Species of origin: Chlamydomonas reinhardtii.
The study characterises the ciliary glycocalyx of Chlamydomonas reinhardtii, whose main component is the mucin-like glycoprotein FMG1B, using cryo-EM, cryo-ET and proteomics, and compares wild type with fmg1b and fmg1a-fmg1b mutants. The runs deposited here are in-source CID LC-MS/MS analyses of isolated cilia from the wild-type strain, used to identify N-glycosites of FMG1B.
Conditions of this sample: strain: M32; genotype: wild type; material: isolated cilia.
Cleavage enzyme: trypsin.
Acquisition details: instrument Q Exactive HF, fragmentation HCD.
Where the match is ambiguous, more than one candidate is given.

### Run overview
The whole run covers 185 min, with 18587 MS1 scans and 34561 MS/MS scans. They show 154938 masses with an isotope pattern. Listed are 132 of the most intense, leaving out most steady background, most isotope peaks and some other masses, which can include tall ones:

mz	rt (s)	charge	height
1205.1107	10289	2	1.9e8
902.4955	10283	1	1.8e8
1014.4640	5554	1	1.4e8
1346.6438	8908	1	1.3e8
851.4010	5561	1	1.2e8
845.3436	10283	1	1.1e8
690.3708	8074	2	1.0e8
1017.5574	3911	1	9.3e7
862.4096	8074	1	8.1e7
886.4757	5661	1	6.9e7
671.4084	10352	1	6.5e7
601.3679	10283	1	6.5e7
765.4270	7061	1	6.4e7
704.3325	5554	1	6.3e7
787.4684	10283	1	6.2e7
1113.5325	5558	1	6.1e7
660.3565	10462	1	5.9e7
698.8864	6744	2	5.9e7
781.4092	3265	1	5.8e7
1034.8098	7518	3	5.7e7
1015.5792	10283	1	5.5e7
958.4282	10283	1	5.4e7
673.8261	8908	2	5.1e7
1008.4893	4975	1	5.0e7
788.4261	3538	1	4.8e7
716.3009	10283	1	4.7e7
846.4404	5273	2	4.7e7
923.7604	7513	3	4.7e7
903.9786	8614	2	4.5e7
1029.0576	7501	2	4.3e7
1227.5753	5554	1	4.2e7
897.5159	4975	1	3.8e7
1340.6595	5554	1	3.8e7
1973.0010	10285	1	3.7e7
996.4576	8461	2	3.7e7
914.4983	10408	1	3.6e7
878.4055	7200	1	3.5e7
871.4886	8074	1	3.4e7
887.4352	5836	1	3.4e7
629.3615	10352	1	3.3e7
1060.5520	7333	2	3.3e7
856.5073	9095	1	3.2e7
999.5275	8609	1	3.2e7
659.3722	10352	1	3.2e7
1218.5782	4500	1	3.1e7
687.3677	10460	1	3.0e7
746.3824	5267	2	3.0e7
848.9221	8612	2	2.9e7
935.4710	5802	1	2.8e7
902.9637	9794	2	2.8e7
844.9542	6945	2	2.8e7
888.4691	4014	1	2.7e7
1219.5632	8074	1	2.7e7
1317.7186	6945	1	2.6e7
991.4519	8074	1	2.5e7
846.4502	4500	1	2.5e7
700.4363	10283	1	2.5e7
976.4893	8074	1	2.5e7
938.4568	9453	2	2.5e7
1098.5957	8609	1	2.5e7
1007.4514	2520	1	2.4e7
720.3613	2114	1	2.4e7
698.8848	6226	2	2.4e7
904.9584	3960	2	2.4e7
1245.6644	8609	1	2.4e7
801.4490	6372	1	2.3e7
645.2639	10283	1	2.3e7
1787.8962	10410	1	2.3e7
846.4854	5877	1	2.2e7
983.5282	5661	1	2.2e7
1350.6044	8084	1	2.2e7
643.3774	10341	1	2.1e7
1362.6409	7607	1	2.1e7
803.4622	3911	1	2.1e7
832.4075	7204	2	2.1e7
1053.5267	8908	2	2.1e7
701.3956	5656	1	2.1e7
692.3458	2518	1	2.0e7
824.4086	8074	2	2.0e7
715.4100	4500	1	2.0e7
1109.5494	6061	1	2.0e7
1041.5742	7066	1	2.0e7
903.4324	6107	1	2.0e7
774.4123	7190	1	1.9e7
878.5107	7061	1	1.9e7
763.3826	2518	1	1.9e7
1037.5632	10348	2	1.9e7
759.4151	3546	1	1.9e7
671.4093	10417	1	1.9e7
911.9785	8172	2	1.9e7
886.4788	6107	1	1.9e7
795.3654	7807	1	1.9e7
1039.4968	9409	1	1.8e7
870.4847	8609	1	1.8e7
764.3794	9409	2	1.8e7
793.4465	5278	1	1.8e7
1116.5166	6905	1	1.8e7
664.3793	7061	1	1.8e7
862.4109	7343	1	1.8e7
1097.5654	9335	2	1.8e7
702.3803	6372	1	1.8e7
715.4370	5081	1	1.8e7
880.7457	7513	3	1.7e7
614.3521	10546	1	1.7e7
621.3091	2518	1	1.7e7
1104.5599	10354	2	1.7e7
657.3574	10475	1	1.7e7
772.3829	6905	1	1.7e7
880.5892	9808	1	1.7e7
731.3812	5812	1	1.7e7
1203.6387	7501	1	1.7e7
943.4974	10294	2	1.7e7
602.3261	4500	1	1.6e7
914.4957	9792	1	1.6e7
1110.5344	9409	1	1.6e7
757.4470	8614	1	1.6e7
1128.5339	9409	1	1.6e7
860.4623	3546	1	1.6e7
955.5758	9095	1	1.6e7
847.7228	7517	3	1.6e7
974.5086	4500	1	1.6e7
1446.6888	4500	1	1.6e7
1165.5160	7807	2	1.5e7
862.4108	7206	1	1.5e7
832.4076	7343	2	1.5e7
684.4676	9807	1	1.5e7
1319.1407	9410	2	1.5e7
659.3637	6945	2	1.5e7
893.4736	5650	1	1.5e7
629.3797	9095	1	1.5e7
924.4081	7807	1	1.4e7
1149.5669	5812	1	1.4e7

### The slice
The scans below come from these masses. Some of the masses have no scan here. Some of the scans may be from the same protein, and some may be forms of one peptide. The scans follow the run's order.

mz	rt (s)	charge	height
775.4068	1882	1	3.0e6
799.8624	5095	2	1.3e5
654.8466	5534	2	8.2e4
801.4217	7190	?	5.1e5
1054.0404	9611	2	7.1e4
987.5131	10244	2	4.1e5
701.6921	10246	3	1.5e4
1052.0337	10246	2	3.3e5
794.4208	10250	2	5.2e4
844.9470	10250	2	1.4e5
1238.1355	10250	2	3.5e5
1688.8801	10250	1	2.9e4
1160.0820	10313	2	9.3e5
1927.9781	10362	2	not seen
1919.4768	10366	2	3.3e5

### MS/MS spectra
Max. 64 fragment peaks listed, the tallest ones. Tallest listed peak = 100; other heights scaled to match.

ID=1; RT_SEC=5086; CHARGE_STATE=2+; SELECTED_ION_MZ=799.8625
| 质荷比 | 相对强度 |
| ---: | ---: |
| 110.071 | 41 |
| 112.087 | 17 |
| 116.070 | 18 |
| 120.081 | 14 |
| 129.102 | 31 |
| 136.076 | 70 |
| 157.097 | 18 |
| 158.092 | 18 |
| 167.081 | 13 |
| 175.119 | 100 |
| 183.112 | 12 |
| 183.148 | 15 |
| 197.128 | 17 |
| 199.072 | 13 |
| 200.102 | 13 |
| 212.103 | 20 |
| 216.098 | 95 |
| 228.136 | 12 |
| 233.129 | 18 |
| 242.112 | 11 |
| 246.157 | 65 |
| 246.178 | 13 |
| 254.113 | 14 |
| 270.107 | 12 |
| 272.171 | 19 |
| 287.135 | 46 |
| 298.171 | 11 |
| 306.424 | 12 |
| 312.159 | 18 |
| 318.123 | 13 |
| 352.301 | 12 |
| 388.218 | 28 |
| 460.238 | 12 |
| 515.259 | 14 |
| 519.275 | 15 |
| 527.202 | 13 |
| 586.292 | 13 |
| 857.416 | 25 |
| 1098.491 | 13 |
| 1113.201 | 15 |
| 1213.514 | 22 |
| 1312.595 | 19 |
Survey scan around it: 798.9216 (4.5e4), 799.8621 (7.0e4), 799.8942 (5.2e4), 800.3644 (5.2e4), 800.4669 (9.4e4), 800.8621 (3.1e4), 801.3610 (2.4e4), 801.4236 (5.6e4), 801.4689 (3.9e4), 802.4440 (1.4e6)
Interpretation: SQAVDASEYEALC(+57.02)R
Certainty: 0.90
Alternatives: none close
From: Dynein alpha chain, flagellar outer arm (ODA11, Q39610)
Explained peaks: y1 = 175.12, y4 = 519.28, y9 = 1098.49, y10 = 1213.51, y11 = 1312.60, b2 = 216.10, b3 = 287.14, y1-NH3 = 158.09, y2-NH3 = 318.12, b2-NH3 = 199.07, b3-NH3 = 270.11, QA internal = 200.10, immonium R-NH3 = 112.09, immonium Y = 136.08

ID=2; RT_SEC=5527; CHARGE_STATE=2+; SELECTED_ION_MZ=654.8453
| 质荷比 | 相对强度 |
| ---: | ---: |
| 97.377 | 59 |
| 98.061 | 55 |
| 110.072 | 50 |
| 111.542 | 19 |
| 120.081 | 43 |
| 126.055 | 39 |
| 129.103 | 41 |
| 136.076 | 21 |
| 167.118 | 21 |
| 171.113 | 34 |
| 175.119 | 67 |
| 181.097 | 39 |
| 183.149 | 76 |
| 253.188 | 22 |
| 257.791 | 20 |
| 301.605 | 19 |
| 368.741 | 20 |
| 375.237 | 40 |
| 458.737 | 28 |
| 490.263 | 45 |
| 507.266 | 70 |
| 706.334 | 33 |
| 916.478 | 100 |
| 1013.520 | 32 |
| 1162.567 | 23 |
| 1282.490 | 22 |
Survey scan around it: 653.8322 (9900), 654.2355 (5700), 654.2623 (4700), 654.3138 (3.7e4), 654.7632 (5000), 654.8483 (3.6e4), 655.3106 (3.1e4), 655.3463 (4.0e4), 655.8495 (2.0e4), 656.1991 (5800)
Interpretation: PTPPPITDDLSR
Certainty: 0.99
Alternatives: none close
From: Dynein alpha chain, flagellar outer arm (ODA11, Q39610)
Explained peaks: y1 = 175.12, y3 = 375.24, y6 = 706.33, y8 = 916.48, y8 2+ = 458.74, y9 = 1013.52, y9 2+ = 507.27, b5 = 490.26, b2-H2O = 181.10, a2 = 171.11

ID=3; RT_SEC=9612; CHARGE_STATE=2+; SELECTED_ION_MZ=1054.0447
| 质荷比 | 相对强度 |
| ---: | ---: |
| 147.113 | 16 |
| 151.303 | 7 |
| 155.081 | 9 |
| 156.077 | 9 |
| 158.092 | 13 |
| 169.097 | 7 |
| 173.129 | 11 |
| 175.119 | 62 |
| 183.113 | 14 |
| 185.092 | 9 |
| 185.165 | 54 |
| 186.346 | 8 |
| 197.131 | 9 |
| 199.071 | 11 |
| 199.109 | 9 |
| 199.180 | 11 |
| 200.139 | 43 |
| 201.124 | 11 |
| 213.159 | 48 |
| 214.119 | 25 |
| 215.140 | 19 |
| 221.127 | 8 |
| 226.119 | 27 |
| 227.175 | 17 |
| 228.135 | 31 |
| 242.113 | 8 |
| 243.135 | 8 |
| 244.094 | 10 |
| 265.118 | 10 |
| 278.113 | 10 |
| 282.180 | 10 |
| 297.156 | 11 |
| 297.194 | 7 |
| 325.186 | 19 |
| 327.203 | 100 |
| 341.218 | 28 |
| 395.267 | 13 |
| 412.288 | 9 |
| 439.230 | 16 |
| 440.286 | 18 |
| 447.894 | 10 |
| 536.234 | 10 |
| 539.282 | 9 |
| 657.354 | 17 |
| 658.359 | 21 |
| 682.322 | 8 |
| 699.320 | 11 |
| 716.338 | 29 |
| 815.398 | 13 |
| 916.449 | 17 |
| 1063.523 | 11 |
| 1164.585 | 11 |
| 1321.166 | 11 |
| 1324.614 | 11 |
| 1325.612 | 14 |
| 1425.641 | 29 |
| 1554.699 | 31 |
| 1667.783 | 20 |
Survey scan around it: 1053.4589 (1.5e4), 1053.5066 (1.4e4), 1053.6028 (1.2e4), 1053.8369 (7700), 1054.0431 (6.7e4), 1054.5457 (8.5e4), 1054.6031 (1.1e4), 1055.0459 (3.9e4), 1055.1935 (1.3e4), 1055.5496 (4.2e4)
Interpretation: LVNLLETC(+57.02)TFTVYNYTR
Certainty: 0.90
Alternatives: none close
From: Dynein alpha chain, flagellar outer arm (ODA11, Q39610)
Explained peaks: y1 = 175.12, y3 = 439.23, y5 = 716.34, y6 = 815.40, y7 = 916.45, y8 = 1063.52, y9 = 1164.59, y10 = 1324.61, y11 = 1425.64, y12 = 1554.70, y13 = 1667.78, b2 = 213.16, b3 = 327.20, b4 = 440.29, y1-NH3 = 158.09, y5-NH3 = 699.32, a2 = 185.17, TV-CO internal = 173.13, TV-H2O internal = 183.11, LL-CO internal = 199.18, NL-CO internal = 200.14, TV internal = 201.12, VN internal = 214.12, LE-CO internal = 215.14, LL internal = 227.18, NL internal = 228.14, LE internal = 243.14, YT internal = 265.12, YN internal = 278.11, NLL internal = 341.22, y10 13C = 1325.61

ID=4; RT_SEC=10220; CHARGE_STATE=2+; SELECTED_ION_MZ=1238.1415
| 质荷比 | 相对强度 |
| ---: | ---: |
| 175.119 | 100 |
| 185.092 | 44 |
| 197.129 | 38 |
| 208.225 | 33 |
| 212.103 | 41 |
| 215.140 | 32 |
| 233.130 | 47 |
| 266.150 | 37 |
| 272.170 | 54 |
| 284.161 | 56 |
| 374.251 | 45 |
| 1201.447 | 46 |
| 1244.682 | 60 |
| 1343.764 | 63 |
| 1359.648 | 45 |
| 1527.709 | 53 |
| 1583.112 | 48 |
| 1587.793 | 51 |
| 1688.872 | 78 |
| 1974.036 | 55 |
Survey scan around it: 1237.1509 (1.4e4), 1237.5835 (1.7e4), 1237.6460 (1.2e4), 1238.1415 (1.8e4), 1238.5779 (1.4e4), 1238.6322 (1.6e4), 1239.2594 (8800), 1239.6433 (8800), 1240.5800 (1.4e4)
Interpretation: LSTAEGDITEDVALIESLEDAKR
Certainty: 0.90
Alternatives: none close
From: Dynein alpha chain, flagellar outer arm (ODA11, Q39610)
Explained peaks: y1 = 175.12, y3 = 374.25, y11 = 1244.68, y12 = 1343.76, y15 = 1688.87, b3-H2O = 284.16, IT-H2O internal = 197.13, IT internal = 215.14

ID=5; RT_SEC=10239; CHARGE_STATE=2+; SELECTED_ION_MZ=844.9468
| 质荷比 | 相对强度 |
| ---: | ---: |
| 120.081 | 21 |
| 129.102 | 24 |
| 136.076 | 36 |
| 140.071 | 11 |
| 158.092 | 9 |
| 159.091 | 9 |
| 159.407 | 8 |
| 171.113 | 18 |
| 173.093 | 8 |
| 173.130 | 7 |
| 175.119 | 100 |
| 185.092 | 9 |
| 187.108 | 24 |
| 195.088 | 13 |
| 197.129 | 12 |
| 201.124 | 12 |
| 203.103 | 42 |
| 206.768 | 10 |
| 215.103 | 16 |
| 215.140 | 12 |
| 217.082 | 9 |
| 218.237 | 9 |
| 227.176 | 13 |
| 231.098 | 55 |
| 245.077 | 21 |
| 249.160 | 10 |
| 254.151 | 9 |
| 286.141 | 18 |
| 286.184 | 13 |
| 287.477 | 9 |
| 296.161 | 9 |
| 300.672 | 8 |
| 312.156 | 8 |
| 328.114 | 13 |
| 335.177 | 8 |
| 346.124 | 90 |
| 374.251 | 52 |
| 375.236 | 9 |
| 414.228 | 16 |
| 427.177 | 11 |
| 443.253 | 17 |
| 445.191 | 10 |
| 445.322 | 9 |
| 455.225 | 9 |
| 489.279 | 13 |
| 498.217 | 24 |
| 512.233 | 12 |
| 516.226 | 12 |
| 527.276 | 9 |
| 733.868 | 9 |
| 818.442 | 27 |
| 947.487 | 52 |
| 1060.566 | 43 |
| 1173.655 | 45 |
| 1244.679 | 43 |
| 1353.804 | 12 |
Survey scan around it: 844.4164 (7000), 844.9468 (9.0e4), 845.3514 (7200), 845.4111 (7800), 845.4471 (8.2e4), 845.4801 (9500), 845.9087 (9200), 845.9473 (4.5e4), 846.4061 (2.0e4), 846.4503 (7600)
Relative to scan 4, this peptide measures about 786.39 Da lighter. The two peak together, so the shorter may have broken off the longer in the ion source. The peaks in common include scan 4's y1, y3 and y11.
Interpretation: TEDVALIESLEDAKR
Certainty: 0.99
Alternatives: none close
From: Dynein alpha chain, flagellar outer arm (ODA11, Q39610)
Explained peaks: y1 = 175.12, y3 = 374.25, y4 = 489.28, y7 = 818.44, y8 = 947.49, y9 = 1060.57, y10 = 1173.66, y11 = 1244.68, b2 = 231.10, b3 = 346.12, b4 = 445.19, b5 = 516.23, y1-NH3 = 158.09, y2-NH3 = 286.18, b3-H2O = 328.11, b4-H2O = 427.18, b5-H2O = 498.22, a2 = 203.10, VA internal = 171.11, SL-CO internal = 173.13, DV-CO internal = 187.11, SL internal = 201.12, DV internal = 215.10, ES internal = 217.08, LI internal = 227.18, ED internal = 245.08, DVA internal = 286.14, LIES internal = 443.25

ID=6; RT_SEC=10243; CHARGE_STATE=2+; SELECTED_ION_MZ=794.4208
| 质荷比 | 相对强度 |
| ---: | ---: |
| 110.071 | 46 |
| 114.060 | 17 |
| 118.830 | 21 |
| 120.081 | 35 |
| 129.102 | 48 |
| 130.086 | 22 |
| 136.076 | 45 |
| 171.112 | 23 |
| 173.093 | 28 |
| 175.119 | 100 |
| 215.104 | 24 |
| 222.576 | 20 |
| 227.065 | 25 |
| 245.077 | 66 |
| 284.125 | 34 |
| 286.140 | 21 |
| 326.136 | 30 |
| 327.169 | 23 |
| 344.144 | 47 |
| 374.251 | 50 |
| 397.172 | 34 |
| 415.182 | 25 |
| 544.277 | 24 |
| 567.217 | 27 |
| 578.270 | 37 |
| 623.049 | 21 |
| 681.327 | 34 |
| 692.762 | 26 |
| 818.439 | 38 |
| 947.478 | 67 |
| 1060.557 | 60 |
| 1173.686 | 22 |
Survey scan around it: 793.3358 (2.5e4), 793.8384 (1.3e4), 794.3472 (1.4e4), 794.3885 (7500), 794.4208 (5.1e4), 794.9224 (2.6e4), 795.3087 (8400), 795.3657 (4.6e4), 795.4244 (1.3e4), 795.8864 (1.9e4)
Compared with scan 5, this peptide measures about 101.05 Da lighter. The two peak together, so the shorter may have broken off the longer in the ion source. The peaks in common include that scan's y1, y3, y7, y8 and y9. Moved by the same mass: scan 5's b3 to 245.08 (b2 here), b4 to 344.14 (b3 here), b5 to 415.18 (b4 here).
Interpretation: EDVALIESLEDAKR
Certainty: 0.99
Alternatives: none close
From: Dynein alpha chain, flagellar outer arm (ODA11, Q39610)
Explained peaks: y1 = 175.12, y3 = 374.25, y7 = 818.44, y8 = 947.48, y9 = 1060.56, b2 = 245.08, b3 = 344.14, b4 = 415.18, b2-H2O = 227.07, b3-H2O = 326.14, b4-H2O = 397.17, VA internal = 171.11, DV internal = 215.10, DVA internal = 286.14

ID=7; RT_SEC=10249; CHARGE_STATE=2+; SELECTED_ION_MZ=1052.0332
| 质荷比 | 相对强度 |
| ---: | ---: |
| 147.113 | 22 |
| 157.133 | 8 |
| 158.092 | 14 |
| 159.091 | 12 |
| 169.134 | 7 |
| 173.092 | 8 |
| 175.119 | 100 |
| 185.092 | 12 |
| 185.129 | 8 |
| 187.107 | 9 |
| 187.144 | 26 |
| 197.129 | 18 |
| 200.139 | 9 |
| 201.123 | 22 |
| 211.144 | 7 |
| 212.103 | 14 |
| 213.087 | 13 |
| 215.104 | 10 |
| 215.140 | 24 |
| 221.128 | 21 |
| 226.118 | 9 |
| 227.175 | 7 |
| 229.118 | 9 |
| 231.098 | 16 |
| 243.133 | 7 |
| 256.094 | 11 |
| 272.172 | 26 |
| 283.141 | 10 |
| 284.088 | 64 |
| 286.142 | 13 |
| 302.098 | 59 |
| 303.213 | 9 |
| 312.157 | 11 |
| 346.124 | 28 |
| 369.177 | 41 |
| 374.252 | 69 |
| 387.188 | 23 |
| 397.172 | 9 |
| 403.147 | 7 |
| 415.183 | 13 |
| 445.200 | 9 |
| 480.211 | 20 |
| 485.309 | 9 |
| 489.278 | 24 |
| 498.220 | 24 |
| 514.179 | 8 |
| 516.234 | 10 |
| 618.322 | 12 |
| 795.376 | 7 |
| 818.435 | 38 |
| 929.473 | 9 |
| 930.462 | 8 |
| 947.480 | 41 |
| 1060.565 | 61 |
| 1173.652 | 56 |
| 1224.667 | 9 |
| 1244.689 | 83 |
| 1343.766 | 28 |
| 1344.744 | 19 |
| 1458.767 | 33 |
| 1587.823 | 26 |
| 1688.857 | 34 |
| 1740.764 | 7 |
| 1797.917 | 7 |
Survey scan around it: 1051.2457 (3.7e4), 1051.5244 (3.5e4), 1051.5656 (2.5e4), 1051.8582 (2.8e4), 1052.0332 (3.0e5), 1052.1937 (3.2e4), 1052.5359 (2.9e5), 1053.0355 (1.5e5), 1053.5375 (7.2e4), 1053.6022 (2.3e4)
Relative to scan 4, the neutral mass is about 372.22 Da lighter. Shared peaks include that scan's y1, y3, y11, y12 and y15.
Interpretation: EGDITEDVALIESLEDAKR
Certainty: 0.99
Alternatives: none close
From: Dynein alpha chain, flagellar outer arm (ODA11, Q39610)
Explained peaks: y1 = 175.12, y2 = 303.21, y3 = 374.25, y4 = 489.28, y5 = 618.32, y7 = 818.44, y8 = 947.48, y9 = 1060.57, y10 = 1173.65, y11 = 1244.69, y12 = 1343.77, y13 = 1458.77, y14 = 1587.82, y15 = 1688.86, b3 = 302.10, b4 = 415.18, b5 = 516.23, y1-NH3 = 158.09, y8-H2O = 929.47, y8-NH3 = 930.46, b3-H2O = 284.09, b4-H2O = 397.17, b5-H2O = 498.22, a4 = 387.19, AL-CO internal = 157.13, AL internal = 185.13, DV-CO internal = 187.11, IT-CO internal = 187.14, IT-H2O internal = 197.13, AK internal = 200.14, SL internal = 201.12, TE-H2O internal = 213.09, DV internal = 215.10, IT internal = 215.14, LI internal = 227.18, DI internal = 229.12, TE internal = 231.10, IE internal = 243.13, GDI internal = 286.14, TED internal = 346.12

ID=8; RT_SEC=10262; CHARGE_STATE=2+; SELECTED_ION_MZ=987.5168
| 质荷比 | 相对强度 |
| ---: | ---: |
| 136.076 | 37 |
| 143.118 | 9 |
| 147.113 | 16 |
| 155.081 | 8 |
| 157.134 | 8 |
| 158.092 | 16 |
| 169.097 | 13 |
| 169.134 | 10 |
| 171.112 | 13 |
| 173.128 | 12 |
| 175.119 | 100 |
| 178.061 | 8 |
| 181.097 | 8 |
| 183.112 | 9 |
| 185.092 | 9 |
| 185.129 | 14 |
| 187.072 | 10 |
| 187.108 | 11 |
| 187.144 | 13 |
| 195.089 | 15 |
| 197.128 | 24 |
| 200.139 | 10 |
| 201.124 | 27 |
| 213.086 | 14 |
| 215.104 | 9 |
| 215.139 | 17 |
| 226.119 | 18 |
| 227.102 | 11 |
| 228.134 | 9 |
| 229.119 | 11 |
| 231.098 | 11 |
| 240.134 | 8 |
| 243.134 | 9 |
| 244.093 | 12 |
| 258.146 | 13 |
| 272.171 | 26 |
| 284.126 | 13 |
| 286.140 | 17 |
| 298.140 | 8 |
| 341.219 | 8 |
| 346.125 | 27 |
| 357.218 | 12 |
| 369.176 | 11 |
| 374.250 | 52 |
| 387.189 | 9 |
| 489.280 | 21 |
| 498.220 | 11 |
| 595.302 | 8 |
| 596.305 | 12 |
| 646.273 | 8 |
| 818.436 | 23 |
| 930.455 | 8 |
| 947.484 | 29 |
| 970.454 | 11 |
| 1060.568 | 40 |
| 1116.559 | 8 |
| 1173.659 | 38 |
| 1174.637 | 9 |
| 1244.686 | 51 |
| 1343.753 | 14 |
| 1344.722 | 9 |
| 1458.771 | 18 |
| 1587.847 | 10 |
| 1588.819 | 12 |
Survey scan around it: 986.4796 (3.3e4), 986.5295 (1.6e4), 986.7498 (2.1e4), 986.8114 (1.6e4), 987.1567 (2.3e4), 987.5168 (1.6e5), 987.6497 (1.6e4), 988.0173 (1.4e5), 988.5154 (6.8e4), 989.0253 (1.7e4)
Compared with scan 7, this peptide measures about 129.03 Da lighter. The peaks in common include that scan's y7, y8, y9, y10, y11, y12, y13 and y14.
Interpretation: GDITEDVALIESLEDAKR
Certainty: 0.99
Alternatives: none close
From: Dynein alpha chain, flagellar outer arm (ODA11, Q39610)
Explained peaks: y1 = 175.12, y3 = 374.25, y4 = 489.28, y7 = 818.44, y8 = 947.48, y9 = 1060.57, y10 = 1173.66, y11 = 1244.69, y12 = 1343.75, y13 = 1458.77, y14 = 1587.85, b3 = 286.14, b4 = 387.19, y1-NH3 = 158.09, y3-NH3 = 357.22, y8-NH3 = 930.46, b4-H2O = 369.18, b5-H2O = 498.22, a3 = 258.15, VA-CO internal = 143.12, AL-CO internal = 157.13, VA internal = 171.11, SL-CO internal = 173.13, SL-H2O internal = 183.11, AL internal = 185.13, DA internal = 187.07, DV-CO internal = 187.11, IT-CO internal = 187.14, IT-H2O internal = 197.13, AK internal = 200.14, SL internal = 201.12, TE-H2O internal = 213.09, DV internal = 215.10, IT internal = 215.14, DI internal = 229.12, TE internal = 231.10, IE internal = 243.13, TED internal = 346.13

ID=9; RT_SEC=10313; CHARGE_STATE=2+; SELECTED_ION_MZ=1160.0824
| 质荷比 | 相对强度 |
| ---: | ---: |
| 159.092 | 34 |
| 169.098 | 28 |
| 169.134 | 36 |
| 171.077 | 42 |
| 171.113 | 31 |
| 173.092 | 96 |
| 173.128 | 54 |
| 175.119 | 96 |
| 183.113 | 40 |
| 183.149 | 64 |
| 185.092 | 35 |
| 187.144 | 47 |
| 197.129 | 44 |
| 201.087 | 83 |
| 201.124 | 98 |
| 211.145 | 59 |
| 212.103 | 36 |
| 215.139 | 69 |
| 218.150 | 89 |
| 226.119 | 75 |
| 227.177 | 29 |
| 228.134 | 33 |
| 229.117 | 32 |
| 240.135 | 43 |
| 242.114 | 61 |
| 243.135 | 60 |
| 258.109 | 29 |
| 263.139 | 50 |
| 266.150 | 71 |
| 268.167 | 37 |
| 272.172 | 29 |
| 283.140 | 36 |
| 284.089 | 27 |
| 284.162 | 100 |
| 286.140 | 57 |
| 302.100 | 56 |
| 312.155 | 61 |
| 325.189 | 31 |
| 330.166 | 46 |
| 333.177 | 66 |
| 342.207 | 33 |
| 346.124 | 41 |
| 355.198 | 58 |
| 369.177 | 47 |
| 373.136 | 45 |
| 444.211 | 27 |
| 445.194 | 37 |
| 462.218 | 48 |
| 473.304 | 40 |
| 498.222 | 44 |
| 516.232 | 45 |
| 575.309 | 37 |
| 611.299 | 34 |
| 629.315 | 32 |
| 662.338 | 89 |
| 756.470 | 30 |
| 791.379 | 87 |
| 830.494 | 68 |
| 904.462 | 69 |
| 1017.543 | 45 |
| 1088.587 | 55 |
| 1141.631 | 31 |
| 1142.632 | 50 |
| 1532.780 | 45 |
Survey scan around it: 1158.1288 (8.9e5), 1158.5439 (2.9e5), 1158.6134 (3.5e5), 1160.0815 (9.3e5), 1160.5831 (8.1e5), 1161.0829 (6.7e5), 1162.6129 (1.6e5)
Interpretation: LSTAEGDITEDVALIESLEDAK
Certainty: 0.99
Alternatives: none close
From: Dynein alpha chain, flagellar outer arm (ODA11, Q39610)
Explained peaks: y2 = 218.15, y3 = 333.18, y4 = 462.22, y5 = 575.31, y6 = 662.34, y7 = 791.38, y8 = 904.46, y9 = 1017.54, y10 = 1088.59, y14 = 1532.78, b2 = 201.12, y4-H2O = 444.21, y4-NH3 = 445.19, b2-H2O = 183.11, b3-H2O = 284.16, b4-H2O = 355.20, a2 = 173.13, AEG internal = 258.11, EGD-H2O internal = 284.09, GDI internal = 286.14, EGD internal = 302.10, DIT-H2O internal = 312.16, DIT internal = 330.17, TED internal = 346.12, AEGD internal = 373.14

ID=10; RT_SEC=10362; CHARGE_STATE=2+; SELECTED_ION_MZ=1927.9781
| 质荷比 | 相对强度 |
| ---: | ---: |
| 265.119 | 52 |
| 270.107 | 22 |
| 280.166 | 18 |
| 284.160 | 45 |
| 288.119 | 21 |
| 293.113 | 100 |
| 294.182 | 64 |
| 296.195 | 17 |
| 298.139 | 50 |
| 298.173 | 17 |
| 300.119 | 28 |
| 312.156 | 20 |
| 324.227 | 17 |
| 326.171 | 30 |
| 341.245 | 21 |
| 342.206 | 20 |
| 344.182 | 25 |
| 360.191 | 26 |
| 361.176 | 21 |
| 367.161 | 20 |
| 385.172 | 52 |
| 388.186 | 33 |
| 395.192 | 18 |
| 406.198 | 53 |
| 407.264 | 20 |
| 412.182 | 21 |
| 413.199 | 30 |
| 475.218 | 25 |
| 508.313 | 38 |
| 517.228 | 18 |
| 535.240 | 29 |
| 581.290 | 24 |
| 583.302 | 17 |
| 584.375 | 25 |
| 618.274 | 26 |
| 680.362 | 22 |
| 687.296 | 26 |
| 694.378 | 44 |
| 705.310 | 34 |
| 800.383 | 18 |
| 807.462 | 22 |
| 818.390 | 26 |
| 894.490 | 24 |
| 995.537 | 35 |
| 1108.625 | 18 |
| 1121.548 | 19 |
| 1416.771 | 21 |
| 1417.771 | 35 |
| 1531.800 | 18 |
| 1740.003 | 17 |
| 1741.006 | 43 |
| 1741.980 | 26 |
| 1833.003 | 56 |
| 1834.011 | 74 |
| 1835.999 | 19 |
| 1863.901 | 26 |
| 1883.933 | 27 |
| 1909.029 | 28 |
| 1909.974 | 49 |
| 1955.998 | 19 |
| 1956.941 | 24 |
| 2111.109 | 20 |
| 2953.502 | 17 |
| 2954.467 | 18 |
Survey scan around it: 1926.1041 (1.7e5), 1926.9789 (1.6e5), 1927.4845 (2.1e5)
Interpretation: EYIETSLPAESPVVYGM(+15.99)HPNAELSLLTSLGETLFK picked at isotope +3
Certainty: 0.85
Alternatives: none close
From: Dynein alpha chain, flagellar outer arm (ODA11, Q39610)
Explained peaks: y2 = 294.18, y3 = 407.26, y4 = 508.31, y6 = 694.38, y7 = 807.46, y8 = 894.49, y9 = 995.54, y10 = 1108.63, y17 = 1833.00, b2 = 293.11, b3 = 406.20, b4 = 535.24, b3-H2O = 388.19, b4-H2O = 517.23, b5-H2O = 618.27, b6-H2O = 705.31, b7-H2O = 818.39, a2 = 265.12, AES-H2O internal = 270.11, SPV internal = 284.16, AES internal = 288.12, PVV internal = 296.20, PAE internal = 298.14, IET-H2O internal = 326.17, IET internal = 344.18, PAES internal = 385.17, PNAE internal = 412.18, PAESPV internal = 581.29, y17 13C = 1834.01

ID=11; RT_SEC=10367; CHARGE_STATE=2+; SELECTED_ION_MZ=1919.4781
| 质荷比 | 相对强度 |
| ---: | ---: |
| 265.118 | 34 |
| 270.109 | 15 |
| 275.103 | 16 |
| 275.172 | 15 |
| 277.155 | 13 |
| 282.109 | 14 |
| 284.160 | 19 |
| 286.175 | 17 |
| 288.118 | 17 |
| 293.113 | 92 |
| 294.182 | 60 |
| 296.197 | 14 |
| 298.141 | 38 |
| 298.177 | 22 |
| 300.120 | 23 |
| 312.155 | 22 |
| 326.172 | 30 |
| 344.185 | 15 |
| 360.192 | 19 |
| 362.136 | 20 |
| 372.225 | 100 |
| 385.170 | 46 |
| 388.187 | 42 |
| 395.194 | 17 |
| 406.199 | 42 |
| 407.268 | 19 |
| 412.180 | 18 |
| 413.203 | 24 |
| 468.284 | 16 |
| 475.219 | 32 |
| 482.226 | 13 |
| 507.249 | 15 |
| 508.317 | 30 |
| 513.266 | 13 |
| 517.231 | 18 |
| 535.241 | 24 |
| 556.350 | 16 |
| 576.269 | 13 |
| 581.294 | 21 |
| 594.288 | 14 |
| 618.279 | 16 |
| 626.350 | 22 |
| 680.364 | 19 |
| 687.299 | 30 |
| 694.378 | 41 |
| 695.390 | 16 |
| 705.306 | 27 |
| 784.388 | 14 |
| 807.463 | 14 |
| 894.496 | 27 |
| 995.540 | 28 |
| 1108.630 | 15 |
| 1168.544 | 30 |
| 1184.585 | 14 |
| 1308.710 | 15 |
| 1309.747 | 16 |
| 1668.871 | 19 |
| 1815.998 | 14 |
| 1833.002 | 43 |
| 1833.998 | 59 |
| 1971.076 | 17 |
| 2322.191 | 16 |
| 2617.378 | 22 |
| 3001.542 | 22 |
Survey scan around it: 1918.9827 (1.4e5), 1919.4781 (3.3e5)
Interpretation: EYIETSLPAESPVVYGMHPN(+0.98)AELSLLTSLGETLFK picked at isotope +1
Certainty: 0.90
Alternatives: none close
From: Dynein alpha chain, flagellar outer arm (ODA11, Q39610)
Explained peaks: y2 = 294.18, y3 = 407.27, y4 = 508.32, y6 = 694.38, y7 = 807.46, y8 = 894.50, y9 = 995.54, y10 = 1108.63, y17 = 1834.00, y18 = 1971.08, y21 = 2322.19, y24 = 2617.38, y28 = 3001.54, b2 = 293.11, b3 = 406.20, b4 = 535.24, y2-NH3 = 277.16, y17-H2O = 1816.00, b2-H2O = 275.10, b3-H2O = 388.19, b4-H2O = 517.23, b5-H2O = 618.28, b6-H2O = 705.31, a2 = 265.12, a4 = 507.25, AES-H2O internal = 270.11, SPV internal = 284.16, AES internal = 288.12, PVV internal = 296.20, PAE internal = 298.14, SLP internal = 298.18, IET-H2O internal = 326.17, IET internal = 344.19, ESPV internal = 413.20, PAESP internal = 482.23, PAESPV internal = 581.29

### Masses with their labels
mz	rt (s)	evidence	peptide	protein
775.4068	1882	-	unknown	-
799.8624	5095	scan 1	SQAVDASEYEALC(+57.02)R	ODA11
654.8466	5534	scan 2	PTPPPITDDLSR	ODA11
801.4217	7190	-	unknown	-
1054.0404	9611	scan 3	LVNLLETC(+57.02)TFTVYNYTR	ODA11
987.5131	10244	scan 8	GDITEDVALIESLEDAKR	ODA11
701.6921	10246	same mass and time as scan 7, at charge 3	EGDITEDVALIESLEDAKR	ODA11
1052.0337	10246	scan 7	EGDITEDVALIESLEDAKR	ODA11
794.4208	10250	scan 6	EDVALIESLEDAKR	ODA11
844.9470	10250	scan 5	TEDVALIESLEDAKR	ODA11
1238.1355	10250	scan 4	LSTAEGDITEDVALIESLEDAKR	ODA11
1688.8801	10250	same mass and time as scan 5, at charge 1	TEDVALIESLEDAKR	ODA11
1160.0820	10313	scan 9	LSTAEGDITEDVALIESLEDAK	ODA11
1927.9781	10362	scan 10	EYIETSLPAESPVVYGM(+15.99)HPNAELSLLTSLGETLFK picked at isotope +3	ODA11
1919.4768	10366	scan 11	EYIETSLPAESPVVYGMHPN(+0.98)AELSLLTSLGETLFK picked at isotope +1	ODA11

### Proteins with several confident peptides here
- Scans 1, 2, 3, 4, 5, 6, 7, 8, 9, 10 and 11: 10 peptides of Dynein alpha chain, flagellar outer arm (ODA11, Q39610). These scans cover residues 3521-3543, 3700-3716, 3739-3752, 3757-3768 and 4165-4199 of its 4499 residues.